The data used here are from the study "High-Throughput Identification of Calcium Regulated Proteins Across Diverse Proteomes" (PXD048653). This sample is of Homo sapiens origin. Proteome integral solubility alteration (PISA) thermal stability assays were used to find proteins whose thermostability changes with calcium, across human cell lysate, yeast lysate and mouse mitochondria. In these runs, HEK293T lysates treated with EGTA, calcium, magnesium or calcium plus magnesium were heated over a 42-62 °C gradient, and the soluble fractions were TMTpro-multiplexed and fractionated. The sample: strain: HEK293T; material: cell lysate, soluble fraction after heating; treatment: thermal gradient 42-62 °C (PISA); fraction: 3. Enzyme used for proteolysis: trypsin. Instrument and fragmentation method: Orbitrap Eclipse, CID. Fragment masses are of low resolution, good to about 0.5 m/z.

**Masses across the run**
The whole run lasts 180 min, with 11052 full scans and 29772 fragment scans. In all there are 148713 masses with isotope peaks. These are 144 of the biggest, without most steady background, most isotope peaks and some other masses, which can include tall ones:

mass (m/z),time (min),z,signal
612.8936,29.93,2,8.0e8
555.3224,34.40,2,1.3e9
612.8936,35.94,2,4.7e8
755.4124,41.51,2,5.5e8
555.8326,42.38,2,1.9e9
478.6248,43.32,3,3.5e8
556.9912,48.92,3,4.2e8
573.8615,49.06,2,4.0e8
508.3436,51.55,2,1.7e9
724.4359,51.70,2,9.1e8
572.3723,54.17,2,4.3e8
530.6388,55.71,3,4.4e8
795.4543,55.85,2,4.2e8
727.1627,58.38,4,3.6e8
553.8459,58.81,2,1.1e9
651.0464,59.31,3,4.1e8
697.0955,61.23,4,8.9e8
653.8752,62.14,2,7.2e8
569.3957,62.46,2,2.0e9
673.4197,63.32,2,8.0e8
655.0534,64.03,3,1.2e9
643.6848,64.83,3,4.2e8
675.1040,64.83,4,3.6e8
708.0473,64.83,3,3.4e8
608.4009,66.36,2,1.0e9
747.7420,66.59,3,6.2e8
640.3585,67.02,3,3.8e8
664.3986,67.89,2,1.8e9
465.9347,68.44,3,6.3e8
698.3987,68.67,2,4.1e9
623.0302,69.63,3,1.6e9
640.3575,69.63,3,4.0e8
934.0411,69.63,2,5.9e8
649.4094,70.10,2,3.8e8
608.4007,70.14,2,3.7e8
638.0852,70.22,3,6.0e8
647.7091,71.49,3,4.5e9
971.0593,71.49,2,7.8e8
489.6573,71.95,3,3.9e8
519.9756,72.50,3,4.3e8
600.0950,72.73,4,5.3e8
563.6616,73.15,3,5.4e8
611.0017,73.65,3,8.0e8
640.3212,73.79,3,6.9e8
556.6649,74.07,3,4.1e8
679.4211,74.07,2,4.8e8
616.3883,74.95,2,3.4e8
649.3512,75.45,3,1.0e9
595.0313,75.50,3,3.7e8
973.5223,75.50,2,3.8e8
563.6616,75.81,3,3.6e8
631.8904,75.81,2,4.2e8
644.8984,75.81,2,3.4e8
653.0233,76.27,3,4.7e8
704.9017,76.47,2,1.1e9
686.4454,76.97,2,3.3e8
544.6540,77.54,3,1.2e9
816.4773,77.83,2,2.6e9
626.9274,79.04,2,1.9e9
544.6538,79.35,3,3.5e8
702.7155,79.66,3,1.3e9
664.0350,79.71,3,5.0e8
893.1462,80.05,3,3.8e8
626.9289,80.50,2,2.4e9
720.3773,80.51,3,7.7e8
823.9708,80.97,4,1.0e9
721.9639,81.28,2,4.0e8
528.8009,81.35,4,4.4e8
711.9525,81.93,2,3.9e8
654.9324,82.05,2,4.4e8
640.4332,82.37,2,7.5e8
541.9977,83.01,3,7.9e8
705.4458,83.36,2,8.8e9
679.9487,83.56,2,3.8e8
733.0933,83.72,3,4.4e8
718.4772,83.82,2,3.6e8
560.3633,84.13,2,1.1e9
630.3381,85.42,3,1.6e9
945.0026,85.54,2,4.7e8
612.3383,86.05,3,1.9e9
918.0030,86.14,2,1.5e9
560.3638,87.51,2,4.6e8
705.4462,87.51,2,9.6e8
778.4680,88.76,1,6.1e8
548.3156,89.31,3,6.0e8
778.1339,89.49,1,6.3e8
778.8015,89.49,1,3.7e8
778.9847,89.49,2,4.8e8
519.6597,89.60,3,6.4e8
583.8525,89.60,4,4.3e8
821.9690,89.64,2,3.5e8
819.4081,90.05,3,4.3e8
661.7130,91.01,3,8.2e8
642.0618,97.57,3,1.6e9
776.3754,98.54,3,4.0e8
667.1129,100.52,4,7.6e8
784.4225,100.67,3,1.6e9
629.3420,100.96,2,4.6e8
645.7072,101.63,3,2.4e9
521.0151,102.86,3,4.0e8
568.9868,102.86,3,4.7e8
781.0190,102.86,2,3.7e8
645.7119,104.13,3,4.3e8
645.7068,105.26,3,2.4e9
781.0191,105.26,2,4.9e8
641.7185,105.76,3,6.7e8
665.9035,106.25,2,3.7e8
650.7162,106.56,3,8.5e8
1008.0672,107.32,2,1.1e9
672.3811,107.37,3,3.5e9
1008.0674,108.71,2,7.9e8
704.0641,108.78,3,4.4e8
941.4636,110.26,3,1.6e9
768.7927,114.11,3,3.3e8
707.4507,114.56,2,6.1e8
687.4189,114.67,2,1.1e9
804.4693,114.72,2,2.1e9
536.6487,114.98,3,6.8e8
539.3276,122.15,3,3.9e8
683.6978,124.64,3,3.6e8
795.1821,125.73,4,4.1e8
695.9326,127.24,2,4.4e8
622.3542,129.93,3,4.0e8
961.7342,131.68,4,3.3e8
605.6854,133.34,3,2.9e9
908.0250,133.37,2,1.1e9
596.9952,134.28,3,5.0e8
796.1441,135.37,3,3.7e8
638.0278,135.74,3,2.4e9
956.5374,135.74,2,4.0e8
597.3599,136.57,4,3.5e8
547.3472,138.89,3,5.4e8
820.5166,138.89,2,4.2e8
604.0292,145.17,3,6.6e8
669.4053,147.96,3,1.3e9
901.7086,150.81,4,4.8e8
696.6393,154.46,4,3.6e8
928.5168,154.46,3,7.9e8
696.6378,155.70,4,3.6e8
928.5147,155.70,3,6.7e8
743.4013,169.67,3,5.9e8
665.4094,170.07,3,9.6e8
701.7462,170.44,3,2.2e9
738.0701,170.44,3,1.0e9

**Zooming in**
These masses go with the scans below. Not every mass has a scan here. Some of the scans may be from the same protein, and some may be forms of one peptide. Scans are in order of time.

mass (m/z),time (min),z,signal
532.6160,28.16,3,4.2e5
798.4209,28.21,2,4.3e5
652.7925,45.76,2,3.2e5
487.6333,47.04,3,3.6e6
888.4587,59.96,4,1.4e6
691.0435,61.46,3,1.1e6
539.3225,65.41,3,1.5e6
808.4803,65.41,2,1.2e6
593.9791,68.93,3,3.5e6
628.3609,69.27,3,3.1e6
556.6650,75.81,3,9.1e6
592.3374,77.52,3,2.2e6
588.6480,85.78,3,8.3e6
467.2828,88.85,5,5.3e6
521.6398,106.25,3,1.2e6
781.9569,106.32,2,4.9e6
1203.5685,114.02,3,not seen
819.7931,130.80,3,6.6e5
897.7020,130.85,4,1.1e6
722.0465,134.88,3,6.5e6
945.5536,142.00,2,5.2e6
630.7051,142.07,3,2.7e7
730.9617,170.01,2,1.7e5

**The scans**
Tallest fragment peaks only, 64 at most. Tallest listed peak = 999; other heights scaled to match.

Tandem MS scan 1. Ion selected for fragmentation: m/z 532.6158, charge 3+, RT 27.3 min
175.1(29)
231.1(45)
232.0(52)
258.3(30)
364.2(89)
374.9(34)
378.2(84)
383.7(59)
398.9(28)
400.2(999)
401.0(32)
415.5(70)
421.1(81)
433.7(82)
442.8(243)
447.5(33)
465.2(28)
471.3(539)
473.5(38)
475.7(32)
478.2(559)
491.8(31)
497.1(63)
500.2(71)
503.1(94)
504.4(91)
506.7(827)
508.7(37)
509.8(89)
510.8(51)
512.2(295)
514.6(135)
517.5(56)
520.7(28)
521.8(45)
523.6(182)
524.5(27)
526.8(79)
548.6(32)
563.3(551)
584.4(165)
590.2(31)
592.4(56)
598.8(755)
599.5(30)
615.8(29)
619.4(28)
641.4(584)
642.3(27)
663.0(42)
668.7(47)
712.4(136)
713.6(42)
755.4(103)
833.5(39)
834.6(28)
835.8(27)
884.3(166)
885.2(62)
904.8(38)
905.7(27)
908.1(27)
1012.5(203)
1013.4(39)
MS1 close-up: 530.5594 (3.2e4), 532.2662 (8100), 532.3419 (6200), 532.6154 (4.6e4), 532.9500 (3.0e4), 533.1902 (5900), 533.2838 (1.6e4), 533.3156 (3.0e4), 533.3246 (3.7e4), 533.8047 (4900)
Peak labels: 175.1: y1; 400.2: y3; 471.3: y4; 584.4: y5; 641.4: y6; 712.4: y7; 421.1: y8++; 503.1: y9++; 592.4: b3; 755.4: b4; 442.8: b5++; 478.2: b6++; 1012.5: b7; 506.7: b7++; 563.3: b8++; 598.8: b9++; 378.2: a1 or b4++; 401.0: y3 13C; 642.3: y6 13C; 1013.4: b7 13C
Peptide call: (+304.21)-TEGYEAGLAPQR 99%
Protein: Zinc finger protein ZPR1 (ZPR1, O75312)

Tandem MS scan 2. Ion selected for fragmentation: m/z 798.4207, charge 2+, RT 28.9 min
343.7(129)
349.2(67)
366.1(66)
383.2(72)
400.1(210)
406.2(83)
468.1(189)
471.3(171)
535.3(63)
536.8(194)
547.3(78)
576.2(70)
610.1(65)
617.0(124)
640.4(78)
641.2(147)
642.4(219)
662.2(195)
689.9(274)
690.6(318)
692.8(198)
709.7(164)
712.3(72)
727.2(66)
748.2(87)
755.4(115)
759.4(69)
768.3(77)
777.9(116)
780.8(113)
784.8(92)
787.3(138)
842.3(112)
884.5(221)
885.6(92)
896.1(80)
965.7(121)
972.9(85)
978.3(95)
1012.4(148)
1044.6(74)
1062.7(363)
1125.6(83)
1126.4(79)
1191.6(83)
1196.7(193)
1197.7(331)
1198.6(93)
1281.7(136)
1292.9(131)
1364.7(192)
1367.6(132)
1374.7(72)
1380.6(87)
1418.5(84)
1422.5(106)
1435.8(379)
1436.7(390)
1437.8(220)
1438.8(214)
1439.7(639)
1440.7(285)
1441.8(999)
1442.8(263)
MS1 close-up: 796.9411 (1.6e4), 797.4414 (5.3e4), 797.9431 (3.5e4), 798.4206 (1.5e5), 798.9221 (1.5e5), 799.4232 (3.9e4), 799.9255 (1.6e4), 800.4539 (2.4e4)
The same neutral mass as scan 1, at another charge, but 2 min later. Recurring here: scan 1's b4, b7, y3, y4, y6 and y7.
Peak labels: 400.1: y3; 471.3: y4; 641.2: y6; 712.3: y7; 406.2: b1; 535.3: b2; 755.4: b4; 884.5: b5; 1012.4: b7; 1125.6: b8; 1196.7: b9; 383.2: y3-NH3; 1044.6: y10-NH3; 727.2: a4; 885.6: b5 13C
Peptide call: (+304.21)-TEGYEAGLAPQR 90%
Protein: Zinc finger protein ZPR1 (ZPR1, O75312)

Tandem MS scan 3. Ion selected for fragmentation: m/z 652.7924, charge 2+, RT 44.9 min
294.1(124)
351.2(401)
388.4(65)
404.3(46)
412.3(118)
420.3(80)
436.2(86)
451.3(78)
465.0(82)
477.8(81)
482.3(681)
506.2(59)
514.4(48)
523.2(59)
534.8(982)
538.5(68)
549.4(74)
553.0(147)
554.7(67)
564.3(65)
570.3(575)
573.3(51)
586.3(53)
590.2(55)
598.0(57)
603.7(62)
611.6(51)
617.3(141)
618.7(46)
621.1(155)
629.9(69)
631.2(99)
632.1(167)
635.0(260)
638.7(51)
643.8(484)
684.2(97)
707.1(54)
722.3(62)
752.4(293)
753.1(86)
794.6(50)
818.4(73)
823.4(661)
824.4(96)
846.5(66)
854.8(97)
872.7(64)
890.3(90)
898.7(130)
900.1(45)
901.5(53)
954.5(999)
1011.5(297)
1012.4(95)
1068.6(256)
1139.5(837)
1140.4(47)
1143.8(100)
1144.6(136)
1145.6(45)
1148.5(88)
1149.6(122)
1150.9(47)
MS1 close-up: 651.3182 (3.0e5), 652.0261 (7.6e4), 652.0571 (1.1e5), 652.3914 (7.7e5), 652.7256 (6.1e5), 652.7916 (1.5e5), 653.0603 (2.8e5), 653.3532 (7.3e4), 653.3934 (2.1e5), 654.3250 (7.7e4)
Peak labels: 294.1: y3; 351.2: y4; 482.3: y5; 553.0: y6; 684.2: y7; 436.2: b1; 621.1: b3; 752.4: b4; 823.4: b5; 954.5: b6; 1011.5: b7; 1068.6: b8; 1139.5: b9; 643.8: precursor-H2O++; 824.4: b5 13C; 1012.4: b7 13C; 1140.4: b9 13C
Peptide call: (+304.21)-MGQMAMGGAM(+15.99) 99%
Protein: Non-POU domain-containing octamer-binding protein (NONO, Q15233)

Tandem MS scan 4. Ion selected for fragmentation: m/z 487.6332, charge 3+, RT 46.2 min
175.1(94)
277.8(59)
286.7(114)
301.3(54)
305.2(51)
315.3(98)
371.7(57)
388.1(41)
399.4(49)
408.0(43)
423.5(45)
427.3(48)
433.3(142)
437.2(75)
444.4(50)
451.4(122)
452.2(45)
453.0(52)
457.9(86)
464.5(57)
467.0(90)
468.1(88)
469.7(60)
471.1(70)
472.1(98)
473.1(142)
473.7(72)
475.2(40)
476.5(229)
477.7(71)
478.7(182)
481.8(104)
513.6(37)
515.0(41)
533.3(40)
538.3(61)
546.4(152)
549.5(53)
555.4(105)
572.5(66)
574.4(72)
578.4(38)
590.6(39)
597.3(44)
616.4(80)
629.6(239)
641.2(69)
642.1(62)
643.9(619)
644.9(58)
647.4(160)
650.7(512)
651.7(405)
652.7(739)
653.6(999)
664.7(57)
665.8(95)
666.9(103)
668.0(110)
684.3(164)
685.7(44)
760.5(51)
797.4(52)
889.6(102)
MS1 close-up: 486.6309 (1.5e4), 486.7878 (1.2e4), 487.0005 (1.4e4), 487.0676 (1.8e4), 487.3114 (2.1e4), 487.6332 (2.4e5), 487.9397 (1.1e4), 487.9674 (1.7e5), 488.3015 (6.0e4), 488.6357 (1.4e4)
Peak labels: 175.1: y1; 444.4: y3; 572.5: y4; 286.7: y4++; 515.0: y8++; 433.3: b1; 546.4: b2; 647.4: b3; 760.5: b4; 889.6: b5; 643.9: b8++; 427.3: y3-NH3; 555.4: y4-NH3; 481.8: precursor-H2O+++
Peptide call: (+304.21)-QLTLEQLRR 99%
Protein: Coiled-coil domain-containing protein 6 (CCDC6, Q16204)

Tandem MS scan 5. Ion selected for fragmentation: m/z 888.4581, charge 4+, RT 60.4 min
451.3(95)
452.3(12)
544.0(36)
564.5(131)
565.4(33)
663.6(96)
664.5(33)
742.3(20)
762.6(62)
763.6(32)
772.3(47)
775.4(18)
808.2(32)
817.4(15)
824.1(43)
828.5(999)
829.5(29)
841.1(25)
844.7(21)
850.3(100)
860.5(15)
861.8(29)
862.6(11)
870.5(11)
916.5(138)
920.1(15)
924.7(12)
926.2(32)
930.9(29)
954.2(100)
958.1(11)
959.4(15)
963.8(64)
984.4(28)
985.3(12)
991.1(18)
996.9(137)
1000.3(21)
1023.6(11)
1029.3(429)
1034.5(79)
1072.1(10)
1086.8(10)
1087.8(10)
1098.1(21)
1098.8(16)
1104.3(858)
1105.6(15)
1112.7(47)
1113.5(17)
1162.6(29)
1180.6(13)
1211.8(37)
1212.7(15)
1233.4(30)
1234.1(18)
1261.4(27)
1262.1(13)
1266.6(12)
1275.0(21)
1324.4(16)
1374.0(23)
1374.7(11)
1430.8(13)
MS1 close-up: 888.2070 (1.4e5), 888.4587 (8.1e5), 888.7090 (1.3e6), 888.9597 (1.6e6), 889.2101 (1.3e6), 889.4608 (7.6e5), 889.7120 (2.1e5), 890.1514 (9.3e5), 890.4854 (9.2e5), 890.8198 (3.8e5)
Peak labels: 451.3: y1; 564.5: y2; 663.6: y3; 762.6: y4; 861.8: y5; 544.0: y7++; 1029.3: y22+++; 1233.4: b19++; 996.9: y21+++ or b24+++; 1104.3: y24+++ or b17++; 452.3: y1 13C; 565.4: y2 13C; 664.5: y3 13C; 763.6: y4 13C; 862.6: y5 13C
Peptide call: IQPQPPDEDGDHSDK(+304.21)EDEQPQVVVLK(+304.21) 90%
Protein: Uncharacterized protein KIAA1143 (KIAA1143, Q96AT1)

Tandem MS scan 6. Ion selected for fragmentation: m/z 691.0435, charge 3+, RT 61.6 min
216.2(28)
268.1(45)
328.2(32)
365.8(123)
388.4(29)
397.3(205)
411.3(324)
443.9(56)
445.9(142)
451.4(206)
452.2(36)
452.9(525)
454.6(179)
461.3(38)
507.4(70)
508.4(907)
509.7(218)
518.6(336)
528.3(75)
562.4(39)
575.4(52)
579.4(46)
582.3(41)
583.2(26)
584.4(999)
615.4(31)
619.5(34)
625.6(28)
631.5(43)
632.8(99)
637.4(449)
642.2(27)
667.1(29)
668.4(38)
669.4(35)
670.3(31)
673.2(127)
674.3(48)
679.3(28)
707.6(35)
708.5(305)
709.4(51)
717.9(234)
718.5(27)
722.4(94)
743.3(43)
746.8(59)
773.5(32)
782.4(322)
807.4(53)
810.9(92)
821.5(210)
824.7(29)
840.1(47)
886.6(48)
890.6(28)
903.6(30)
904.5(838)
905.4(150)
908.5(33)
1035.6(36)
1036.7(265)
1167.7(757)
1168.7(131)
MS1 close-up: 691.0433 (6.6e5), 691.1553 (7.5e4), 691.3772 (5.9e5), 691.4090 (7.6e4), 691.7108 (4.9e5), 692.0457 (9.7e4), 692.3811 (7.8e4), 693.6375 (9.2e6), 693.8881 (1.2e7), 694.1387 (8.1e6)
Peak labels: 451.4: y1; 508.4: y2; 637.4: y3; 708.5: y4; 807.4: y5; 904.5: y6; 452.9: y6++; 1035.6: y7; 518.6: y7++; 582.3: y8++; 461.3: b2; 562.4: b3; 722.4: b4; 821.5: b5; 411.3: b5++; 908.5: b6; 1036.7: b7; 1167.7: b8; 584.4: b8++; 632.8: b9++; 717.9: b11++; 782.4: b12++; 810.9: b13++; 619.5: y3-H2O; 886.6: y6-H2O; 890.6: b6-H2O; 575.4: b8-H2O++; 673.2: b10-H2O++; 773.5: b12-H2O++; 452.2: y1 13C; 709.4: y4 13C; 905.4: y6 13C; 1168.7: b8 13C
Peptide call: (+304.21)-GVTC(+57.02)VSQMPVAEGK(+304.21) 99%
Protein: Mediator of RNA polymerase II transcription subunit 20 (MED20, Q9H944)

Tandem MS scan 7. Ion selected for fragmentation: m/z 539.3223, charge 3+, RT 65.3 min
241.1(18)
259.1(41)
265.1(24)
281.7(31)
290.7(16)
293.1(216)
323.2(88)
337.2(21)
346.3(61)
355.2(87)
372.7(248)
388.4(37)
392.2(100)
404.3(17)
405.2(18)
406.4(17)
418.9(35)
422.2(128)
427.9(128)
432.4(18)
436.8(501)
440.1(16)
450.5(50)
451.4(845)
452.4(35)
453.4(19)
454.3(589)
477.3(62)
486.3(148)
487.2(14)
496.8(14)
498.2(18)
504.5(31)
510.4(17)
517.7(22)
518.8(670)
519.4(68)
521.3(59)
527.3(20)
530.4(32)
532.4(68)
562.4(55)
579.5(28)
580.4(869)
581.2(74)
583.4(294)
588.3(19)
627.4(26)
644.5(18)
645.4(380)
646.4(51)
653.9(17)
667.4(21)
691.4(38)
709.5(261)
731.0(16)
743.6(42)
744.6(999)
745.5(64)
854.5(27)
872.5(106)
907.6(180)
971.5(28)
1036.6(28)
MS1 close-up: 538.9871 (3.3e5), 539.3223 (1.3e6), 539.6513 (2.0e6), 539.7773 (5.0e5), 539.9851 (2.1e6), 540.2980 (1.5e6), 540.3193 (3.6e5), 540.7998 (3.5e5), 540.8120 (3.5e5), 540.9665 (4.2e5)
Peak labels: 451.4: y1; 580.4: y2; 709.5: y3; 355.2: y3++; 872.5: y4; 436.8: y4++; 971.5: y5; 486.3: y5++; 532.4: b2; 645.4: b3; 323.2: b3++; 744.6: b4; 372.7: b4++; 907.6: b5; 454.3: b5++; 1036.6: b6; 518.8: b6++; 583.4: b7++; 562.4: y2-H2O; 691.4: y3-H2O; 854.5: y4-H2O; 427.9: y4-H2O++; 477.3: y5-H2O++; 627.4: b3-H2O; 504.5: a2; 452.4: y1 13C; 581.2: y2 13C; 646.4: b3 13C; 745.5: b4 13C
Peptide call: (+304.21)-NIIVYEEK(+304.21) 99%
Protein: Serine protease FAM111B (FAM111B, Q6SJ93)

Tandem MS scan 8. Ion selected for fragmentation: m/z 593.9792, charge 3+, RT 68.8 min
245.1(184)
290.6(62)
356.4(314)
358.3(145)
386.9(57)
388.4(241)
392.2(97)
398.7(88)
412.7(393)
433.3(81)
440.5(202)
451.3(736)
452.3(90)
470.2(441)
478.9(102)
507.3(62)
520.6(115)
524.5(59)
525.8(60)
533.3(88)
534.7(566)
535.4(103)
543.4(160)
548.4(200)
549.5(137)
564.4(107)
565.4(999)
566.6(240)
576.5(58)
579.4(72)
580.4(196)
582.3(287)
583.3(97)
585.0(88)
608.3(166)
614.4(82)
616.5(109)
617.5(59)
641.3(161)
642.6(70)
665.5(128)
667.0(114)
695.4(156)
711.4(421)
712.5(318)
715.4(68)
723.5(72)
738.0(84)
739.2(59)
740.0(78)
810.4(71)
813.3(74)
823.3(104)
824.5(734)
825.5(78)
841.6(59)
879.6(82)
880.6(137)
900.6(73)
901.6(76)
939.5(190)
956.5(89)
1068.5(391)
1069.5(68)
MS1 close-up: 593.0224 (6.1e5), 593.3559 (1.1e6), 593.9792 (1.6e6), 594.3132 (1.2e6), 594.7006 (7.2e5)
Peak labels: 451.3: y1; 565.4: y2; 712.5: y3; 841.6: y4; 956.5: y5; 478.9: y5++; 433.3: b1; 580.4: b2; 711.4: b3; 356.4: b3++; 824.5: b4; 412.7: b4++; 939.5: b5; 470.2: b5++; 1068.5: b6; 534.7: b6++; 608.3: b7++; 548.4: y2-NH3; 695.4: y3-NH3; 525.8: b6-H2O++; 665.5: b8++ or y8-H2O++; 452.3: y1 13C; 566.6: y2 13C; 825.5: b4 13C
Peptide call: (+304.21)-QM(+15.99)MIDEFNK(+304.21) 90% / (+304.21)-QMM(+15.99)IDEFNK(+304.21) 5%
The peaks do not settle the modification site.
Protein: Kinesin-like protein KIF23 (KIF23, Q02241)

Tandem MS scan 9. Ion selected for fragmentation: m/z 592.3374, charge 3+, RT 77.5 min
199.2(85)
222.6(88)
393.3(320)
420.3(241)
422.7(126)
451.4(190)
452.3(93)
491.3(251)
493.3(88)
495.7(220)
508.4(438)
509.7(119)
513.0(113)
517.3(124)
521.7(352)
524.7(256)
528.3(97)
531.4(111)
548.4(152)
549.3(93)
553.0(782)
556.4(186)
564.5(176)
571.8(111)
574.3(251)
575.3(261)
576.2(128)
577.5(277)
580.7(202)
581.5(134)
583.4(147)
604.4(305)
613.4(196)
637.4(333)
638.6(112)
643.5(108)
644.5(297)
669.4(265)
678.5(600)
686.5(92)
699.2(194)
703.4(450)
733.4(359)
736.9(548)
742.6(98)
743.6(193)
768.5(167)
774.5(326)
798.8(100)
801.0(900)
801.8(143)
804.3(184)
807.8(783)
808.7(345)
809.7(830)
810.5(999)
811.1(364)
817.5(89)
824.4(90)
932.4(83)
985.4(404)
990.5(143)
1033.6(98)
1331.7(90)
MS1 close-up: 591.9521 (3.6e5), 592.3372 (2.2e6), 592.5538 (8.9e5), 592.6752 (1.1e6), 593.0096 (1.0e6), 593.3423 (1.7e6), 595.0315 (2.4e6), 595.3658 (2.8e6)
Peak labels: 686.5: y5; 393.3: y6++; 521.7: y8++; 678.5: y11++; 420.3: b1; 491.3: b2; 604.4: b3; 733.4: b4; 990.5: b6; 495.7: b6++; 1331.7: b9; 801.0: b11++; 556.4: y4-NH3; 768.5: y6-NH3; 513.0: y8-H2O++; 577.5: y9-H2O++; 669.4: y5-NH3 or y11-H2O++
Peptide call: (+304.21)-DALEQEVIELRR 99%
Protein: Progesterone-induced-blocking factor 1 (PIBF1, Q8WXW3)

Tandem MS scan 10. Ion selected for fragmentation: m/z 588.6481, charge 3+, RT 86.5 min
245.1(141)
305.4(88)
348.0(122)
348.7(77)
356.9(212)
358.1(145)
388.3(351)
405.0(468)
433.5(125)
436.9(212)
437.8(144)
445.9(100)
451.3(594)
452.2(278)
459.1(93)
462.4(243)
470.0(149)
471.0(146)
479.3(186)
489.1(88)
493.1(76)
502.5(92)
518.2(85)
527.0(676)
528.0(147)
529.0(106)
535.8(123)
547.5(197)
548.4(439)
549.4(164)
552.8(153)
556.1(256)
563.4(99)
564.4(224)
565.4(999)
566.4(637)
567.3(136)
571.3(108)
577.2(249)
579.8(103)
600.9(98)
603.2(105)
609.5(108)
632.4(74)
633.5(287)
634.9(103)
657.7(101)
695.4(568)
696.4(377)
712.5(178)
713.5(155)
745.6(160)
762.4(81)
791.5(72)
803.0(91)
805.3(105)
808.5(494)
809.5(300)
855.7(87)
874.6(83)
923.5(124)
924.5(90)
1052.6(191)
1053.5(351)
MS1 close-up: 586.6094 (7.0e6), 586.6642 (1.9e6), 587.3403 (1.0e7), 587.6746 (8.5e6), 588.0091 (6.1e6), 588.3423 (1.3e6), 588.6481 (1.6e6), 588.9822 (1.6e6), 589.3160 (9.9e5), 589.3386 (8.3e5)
Against scan 8, the neutral mass is about 15.99 Da lighter. The peaks in common include that scan's y1, y2 and y3. Moved by the same mass, divided by the ion's charge: that scan's b2 to 564.4, b3 to 695.4, b4 to 808.5, b4++ to 405.0, b5 to 923.5.
Peak labels: 451.3: y1; 565.4: y2; 712.5: y3; 356.9: y3++; 564.4: b2; 695.4: b3; 808.5: b4; 405.0: b4++; 923.5: b5; 462.4: b5++; 1052.6: b6; 527.0: b6++; 548.4: y2-NH3; 791.5: b4-NH3; 549.4: y2-NH3 13C; 809.5: b4 13C; 924.5: b5 13C
Peptide call: (+304.21)-QMMIDEFNK(+304.21) 99%
Protein: Kinesin-like protein KIF23 (KIF23, Q02241)

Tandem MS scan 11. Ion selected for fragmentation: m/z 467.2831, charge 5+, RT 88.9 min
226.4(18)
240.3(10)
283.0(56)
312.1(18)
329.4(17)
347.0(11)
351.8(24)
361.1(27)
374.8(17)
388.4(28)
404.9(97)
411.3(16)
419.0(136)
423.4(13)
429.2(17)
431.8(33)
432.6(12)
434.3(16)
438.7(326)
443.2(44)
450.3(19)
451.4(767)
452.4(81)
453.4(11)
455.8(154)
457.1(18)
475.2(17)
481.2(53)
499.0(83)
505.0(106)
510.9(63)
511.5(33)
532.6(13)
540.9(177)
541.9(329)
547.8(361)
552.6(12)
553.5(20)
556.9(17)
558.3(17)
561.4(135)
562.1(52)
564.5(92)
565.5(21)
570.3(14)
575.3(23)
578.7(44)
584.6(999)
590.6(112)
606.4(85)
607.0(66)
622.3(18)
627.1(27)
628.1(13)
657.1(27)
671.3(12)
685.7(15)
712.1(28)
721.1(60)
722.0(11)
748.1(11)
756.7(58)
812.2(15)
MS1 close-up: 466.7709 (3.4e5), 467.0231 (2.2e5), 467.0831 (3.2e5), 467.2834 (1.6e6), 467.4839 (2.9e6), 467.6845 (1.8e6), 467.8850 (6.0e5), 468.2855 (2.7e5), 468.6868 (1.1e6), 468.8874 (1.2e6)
Peak labels: 451.4: y1; 564.5: y2; 510.9: y7++; 561.4: y8++; 627.1: y9++; 419.0: b2++; 540.9: b4++; 606.4: b5++; 657.1: b6++; 721.1: b8++; 756.7: b9++; 452.4: y1 13C; 565.5: y2 13C
Peptide call: (+304.21)-VK(+304.21)PFMTGAAEQIK(+304.21) 99%
Protein: Translationally-controlled tumor protein (TPT1, P13693) (or a close relative)

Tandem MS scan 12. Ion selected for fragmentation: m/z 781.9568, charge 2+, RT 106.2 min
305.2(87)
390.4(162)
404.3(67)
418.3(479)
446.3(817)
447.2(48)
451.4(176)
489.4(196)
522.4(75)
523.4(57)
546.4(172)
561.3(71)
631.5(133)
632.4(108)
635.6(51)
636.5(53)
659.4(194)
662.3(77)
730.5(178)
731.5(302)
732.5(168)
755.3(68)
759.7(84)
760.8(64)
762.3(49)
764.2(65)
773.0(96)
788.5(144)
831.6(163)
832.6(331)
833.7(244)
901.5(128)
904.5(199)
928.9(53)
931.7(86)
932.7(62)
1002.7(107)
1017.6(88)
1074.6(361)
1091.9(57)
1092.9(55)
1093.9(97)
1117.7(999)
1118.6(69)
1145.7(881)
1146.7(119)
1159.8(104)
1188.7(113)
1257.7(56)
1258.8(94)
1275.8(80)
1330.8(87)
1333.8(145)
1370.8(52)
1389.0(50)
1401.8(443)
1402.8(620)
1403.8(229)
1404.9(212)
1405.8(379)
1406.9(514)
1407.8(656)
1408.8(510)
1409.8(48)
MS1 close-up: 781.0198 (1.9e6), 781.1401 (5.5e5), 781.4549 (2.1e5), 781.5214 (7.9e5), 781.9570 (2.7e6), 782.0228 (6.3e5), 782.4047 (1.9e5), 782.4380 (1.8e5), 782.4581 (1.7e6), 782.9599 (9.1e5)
Peak labels: 446.3: y4; 561.3: y5; 662.3: y6; 904.5: y8; 1017.6: y9; 1074.6: y10; 1145.7: y11; 418.3: b1; 489.4: b2; 546.4: b3; 659.4: b4; 788.5: b5; 901.5: b6; 1002.7: b7; 1117.7: b8; 1188.7: b9; 1275.8: b10; 1389.0: b11; 1257.7: b10-H2O; 1370.8: b11-H2O; 390.4: a1; 631.5: a4; 773.0: precursor-H2O++; 447.2: y4 13C; 1118.6: b8 13C; 1146.7: y11 13C
Peptide call: (+304.21)-LAGLELTDASLR 99%
Protein: F-box/LRR-repeat protein 19 (FBXL19, Q6PCT2)

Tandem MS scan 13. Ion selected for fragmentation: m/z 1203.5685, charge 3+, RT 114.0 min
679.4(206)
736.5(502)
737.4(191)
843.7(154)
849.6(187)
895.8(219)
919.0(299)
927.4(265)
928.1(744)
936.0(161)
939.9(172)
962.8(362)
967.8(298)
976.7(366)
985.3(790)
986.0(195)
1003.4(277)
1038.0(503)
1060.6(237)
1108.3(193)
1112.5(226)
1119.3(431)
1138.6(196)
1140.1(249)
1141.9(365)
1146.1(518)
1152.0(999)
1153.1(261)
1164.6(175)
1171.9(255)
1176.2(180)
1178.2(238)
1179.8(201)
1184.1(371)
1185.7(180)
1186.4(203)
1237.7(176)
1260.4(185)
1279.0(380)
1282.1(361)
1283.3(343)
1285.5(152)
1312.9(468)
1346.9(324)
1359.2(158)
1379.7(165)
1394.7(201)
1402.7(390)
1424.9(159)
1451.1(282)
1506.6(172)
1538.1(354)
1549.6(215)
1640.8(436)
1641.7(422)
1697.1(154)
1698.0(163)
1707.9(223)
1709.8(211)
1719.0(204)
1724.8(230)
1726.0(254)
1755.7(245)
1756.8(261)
Peak labels: 1724.8: y14; 927.4: y15++; 985.3: y16++; 1108.3: y18++; 849.6: b5; 1394.7: b10; 1640.8: b12; 1755.7: b13; 1176.2: b17++; 1506.6: b23++; 1641.7: b12 13C; 1756.8: b13 13C
Peptide call: (+304.21)-QLSESESSLEMDDERYFNEMSAQGLRPR 90%
Protein: Coiled-coil domain-containing protein 6 (CCDC6, Q16204)

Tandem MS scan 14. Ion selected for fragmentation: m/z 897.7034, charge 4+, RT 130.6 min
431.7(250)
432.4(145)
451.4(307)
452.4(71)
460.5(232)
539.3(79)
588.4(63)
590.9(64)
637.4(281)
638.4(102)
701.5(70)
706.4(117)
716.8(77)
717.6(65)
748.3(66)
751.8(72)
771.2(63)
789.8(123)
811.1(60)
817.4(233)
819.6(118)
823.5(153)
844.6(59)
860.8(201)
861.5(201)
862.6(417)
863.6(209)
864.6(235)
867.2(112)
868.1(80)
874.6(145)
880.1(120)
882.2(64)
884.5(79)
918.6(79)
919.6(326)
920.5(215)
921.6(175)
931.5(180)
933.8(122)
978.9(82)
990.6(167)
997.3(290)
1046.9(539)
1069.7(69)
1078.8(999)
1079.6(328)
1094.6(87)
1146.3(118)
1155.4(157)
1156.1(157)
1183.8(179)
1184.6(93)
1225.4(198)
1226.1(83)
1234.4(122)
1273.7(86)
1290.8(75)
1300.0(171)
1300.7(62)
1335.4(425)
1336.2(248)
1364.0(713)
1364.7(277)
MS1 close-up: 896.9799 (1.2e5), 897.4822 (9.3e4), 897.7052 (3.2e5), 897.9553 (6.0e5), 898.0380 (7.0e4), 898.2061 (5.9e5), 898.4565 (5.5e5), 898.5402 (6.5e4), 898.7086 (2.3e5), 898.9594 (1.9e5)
Peak labels: 451.4: y1; 637.4: y2; 862.6: y4; 919.6: y5; 460.5: y5++; 990.6: y6; 884.5: y13++; 997.3: b12++; 1078.8: b13++; 1183.8: b15++; 1234.4: b16++; 1300.0: b17++; 1335.4: b18++; 1364.0: b19++; 844.6: y4-H2O; 1069.7: b13-H2O++; 1225.4: b16-H2O++; 1290.8: b17-H2O++; 452.4: y1 13C; 638.4: y2 13C; 863.6: y4 13C; 920.5: y5 13C
Peptide call: (+304.21)-K(+304.21)MTEEFDEDSGDYPLTMAGPQWK(+304.21) 95%
Protein: Cohesin subunit SA-2 (STAG2, Q8N3U4)

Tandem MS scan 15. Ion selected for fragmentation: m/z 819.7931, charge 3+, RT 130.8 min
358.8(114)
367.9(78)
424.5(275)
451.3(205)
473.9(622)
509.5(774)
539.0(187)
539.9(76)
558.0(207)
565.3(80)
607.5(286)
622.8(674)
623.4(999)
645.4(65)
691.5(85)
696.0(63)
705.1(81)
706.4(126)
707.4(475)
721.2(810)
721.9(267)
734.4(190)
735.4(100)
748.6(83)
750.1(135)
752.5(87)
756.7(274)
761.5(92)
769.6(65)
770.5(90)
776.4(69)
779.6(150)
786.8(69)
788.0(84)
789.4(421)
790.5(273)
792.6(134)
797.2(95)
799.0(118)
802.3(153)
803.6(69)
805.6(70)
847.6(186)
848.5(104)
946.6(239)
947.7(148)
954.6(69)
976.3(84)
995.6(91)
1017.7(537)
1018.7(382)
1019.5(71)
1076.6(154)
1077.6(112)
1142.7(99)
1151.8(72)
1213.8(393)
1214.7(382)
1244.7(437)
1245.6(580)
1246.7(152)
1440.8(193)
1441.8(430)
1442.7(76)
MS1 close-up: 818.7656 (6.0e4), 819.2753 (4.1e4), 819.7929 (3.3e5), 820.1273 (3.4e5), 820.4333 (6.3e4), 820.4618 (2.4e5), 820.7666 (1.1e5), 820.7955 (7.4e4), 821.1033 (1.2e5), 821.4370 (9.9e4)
Peak labels: 1076.6: y9; 539.0: y9++; 1244.7: y11; 622.8: y11++; 1440.8: y13; 721.2: y13++; 756.7: y14++; 734.4: b5; 367.9: b5++; 847.6: b6; 946.6: b7; 473.9: b7++; 1017.7: b8; 509.5: b8++; 558.0: b9++; 1213.8: b10; 607.5: b10++; 691.5: b12++; 954.6: b17++; 565.3: y10-H2O++; 645.4: b4-H2O; 706.4: a5; 735.4: b5 13C; 848.5: b6 13C; 947.7: b7 13C; 1018.7: b8 13C; 1077.6: y9 13C
Peptide call: (+304.21)-AVSTALVAPVPAPDNTVFEVR 90%
Protein: 3'-5' exoribonuclease HELZ2 (HELZ2, Q9BYK8)

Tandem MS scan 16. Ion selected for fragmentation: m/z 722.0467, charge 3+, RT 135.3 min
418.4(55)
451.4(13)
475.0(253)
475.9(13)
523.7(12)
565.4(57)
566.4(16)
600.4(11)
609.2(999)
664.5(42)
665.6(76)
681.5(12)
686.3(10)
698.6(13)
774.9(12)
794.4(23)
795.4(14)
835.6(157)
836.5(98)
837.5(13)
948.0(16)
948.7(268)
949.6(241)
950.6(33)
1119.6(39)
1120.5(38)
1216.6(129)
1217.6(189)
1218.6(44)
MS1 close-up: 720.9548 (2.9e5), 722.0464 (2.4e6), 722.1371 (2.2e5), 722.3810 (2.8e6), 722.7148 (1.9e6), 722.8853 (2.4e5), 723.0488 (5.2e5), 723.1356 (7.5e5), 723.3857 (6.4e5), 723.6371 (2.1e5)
Peak labels: 794.4: y6; 1119.6: y9; 1216.6: y10; 609.2: y10++; 665.6: y11++; 418.4: b1; 565.4: b2; 664.5: b3; 835.6: b5; 948.7: b6; 475.0: b6++; 566.4: b2 13C; 795.4: y6 13C; 836.5: b5 13C
Peptide call: (+304.21)-LFVGNLPPDITEEEMR 90%
Protein: Non-POU domain-containing octamer-binding protein (NONO, Q15233)

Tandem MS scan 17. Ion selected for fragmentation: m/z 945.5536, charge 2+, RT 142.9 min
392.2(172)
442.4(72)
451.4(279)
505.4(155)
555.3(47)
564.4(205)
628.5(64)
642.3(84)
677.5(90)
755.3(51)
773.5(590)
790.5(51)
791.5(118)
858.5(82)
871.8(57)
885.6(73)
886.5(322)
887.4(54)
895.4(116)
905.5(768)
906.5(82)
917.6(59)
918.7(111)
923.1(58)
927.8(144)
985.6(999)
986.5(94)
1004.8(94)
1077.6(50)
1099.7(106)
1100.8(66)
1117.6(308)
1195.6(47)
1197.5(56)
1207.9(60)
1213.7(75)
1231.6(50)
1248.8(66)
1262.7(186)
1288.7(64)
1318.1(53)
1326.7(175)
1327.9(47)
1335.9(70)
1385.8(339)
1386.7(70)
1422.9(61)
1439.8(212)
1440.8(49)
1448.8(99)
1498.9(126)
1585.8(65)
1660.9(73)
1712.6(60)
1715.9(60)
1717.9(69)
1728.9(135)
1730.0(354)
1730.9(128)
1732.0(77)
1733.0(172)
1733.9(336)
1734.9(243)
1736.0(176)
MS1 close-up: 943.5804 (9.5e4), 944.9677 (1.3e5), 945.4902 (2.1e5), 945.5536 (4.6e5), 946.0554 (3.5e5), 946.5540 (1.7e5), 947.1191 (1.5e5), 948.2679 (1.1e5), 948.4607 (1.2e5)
Peak labels: 451.4: y1; 564.4: y2; 677.5: y3; 791.5: y4; 905.5: y5; 1004.8: y6; 1117.6: y7; 1248.8: y8; 1335.9: y9; 1498.9: y10; 392.2: b1; 555.3: b2; 642.3: b3; 773.5: b4; 886.5: b5; 985.6: b6; 1099.7: b7; 1213.7: b8; 1326.7: b9; 1439.8: b10; 755.3: b4-H2O; 1195.6: b8-H2O; 1422.9: b10-NH3; 858.5: a5; 887.4: b5 13C; 906.5: y5 13C; 986.5: b6 13C; 1327.9: b9 13C; 1440.8: b10 13C
Peptide call: (+304.21)-SYSMIVNNLLK(+304.21) 99%
Protein: Calcyclin-binding protein (CACYBP, Q9HB71)

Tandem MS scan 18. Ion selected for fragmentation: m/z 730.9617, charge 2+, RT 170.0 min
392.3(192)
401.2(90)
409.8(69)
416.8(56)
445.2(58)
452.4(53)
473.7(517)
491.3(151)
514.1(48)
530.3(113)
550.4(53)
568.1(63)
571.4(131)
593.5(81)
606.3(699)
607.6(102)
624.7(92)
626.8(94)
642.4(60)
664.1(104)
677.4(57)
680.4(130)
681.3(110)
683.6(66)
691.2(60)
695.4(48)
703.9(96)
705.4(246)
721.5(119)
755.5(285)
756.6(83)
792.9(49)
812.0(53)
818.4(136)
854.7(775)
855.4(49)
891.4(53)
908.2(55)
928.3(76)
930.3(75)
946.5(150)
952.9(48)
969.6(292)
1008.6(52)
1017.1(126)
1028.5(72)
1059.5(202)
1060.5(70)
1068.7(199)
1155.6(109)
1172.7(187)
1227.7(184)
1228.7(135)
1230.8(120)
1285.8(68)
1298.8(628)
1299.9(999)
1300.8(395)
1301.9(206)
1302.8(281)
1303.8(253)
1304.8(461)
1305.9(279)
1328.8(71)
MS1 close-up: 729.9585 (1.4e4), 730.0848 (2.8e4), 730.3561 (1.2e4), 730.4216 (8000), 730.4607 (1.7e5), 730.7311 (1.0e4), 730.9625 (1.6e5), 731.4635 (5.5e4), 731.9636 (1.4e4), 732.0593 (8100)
Peak labels: 401.2: y3; 571.4: y5; 642.4: y6; 755.5: y7; 854.7: y8; 969.6: y9; 1068.7: y10; 392.3: b1; 491.3: b2; 606.3: b3; 705.4: b4; 818.4: b5; 946.5: b7; 1059.5: b8; 1172.7: b9; 1285.8: b10; 677.4: a4; 721.5: precursor-H2O++; 756.6: y7 13C; 1060.5: b8 13C
Peptide call: (+304.21)-SVDVLAGLLLR at M+1 99%
Protein: 3'-5' exoribonuclease HELZ2 (HELZ2, Q9BYK8)

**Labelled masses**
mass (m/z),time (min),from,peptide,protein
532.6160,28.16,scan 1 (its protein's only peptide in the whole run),(+304.21)-TEGYEAGLAPQR,ZPR1 (rests on one peptide)
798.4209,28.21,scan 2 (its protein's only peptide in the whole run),(+304.21)-TEGYEAGLAPQR,ZPR1 (rests on one peptide)
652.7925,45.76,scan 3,(+304.21)-MGQMAMGGAM(+15.99),NONO
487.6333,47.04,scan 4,(+304.21)-QLTLEQLRR,CCDC6
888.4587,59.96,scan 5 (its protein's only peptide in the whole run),IQPQPPDEDGDHSDK(+304.21)EDEQPQVVVLK(+304.21),KIAA1143 (rests on one peptide)
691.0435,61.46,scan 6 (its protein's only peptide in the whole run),(+304.21)-GVTC(+57.02)VSQMPVAEGK(+304.21),MED20 (rests on one peptide)
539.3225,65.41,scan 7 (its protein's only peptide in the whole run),(+304.21)-NIIVYEEK(+304.21),FAM111B (rests on one peptide)
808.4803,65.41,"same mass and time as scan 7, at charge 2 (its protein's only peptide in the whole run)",(+304.21)-NIIVYEEK(+304.21),FAM111B (rests on one peptide)
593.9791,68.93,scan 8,(+304.21)-QM(+15.99)MIDEFNK(+304.21) (site uncertain),KIF23
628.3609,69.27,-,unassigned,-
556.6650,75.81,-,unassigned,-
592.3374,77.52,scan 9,(+304.21)-DALEQEVIELRR,PIBF1
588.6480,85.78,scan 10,(+304.21)-QMMIDEFNK(+304.21),KIF23
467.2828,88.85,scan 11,(+304.21)-VK(+304.21)PFMTGAAEQIK(+304.21),TPT1 (or a close relative)
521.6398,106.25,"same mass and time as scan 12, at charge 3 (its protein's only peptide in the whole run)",(+304.21)-LAGLELTDASLR,FBXL19 (rests on one peptide)
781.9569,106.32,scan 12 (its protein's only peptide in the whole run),(+304.21)-LAGLELTDASLR,FBXL19 (rests on one peptide)
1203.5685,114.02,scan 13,(+304.21)-QLSESESSLEMDDERYFNEMSAQGLRPR,CCDC6
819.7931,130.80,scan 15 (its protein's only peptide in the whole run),(+304.21)-AVSTALVAPVPAPDNTVFEVR,HELZ2 (rests on one peptide)
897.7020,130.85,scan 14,(+304.21)-K(+304.21)MTEEFDEDSGDYPLTMAGPQWK(+304.21),STAG2
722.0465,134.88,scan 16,(+304.21)-LFVGNLPPDITEEEMR,NONO
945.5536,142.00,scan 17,(+304.21)-SYSMIVNNLLK(+304.21),CACYBP
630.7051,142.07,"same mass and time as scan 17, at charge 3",(+304.21)-SYSMIVNNLLK(+304.21),CACYBP
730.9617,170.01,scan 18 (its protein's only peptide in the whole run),(+304.21)-SVDVLAGLLLR at M+1,HELZ2 (rests on one peptide)

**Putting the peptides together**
- Scans 3 and 16: 2 peptides of Non-POU domain-containing octamer-binding protein (NONO, Q15233). These scans cover residues 76-91 and 384-393 of its 471 residues.
- Scans 4 and 13: 2 peptides of Coiled-coil domain-containing protein 6 (CCDC6, Q16204). These scans cover residues 189-197 and 321-348 of its 474 residues.
- Scans 15 and 18: 2 peptides of 3'-5' exoribonuclease HELZ2 (HELZ2, Q9BYK8). These scans cover residues 661-681 and 2472-2482 of its 2896 residues.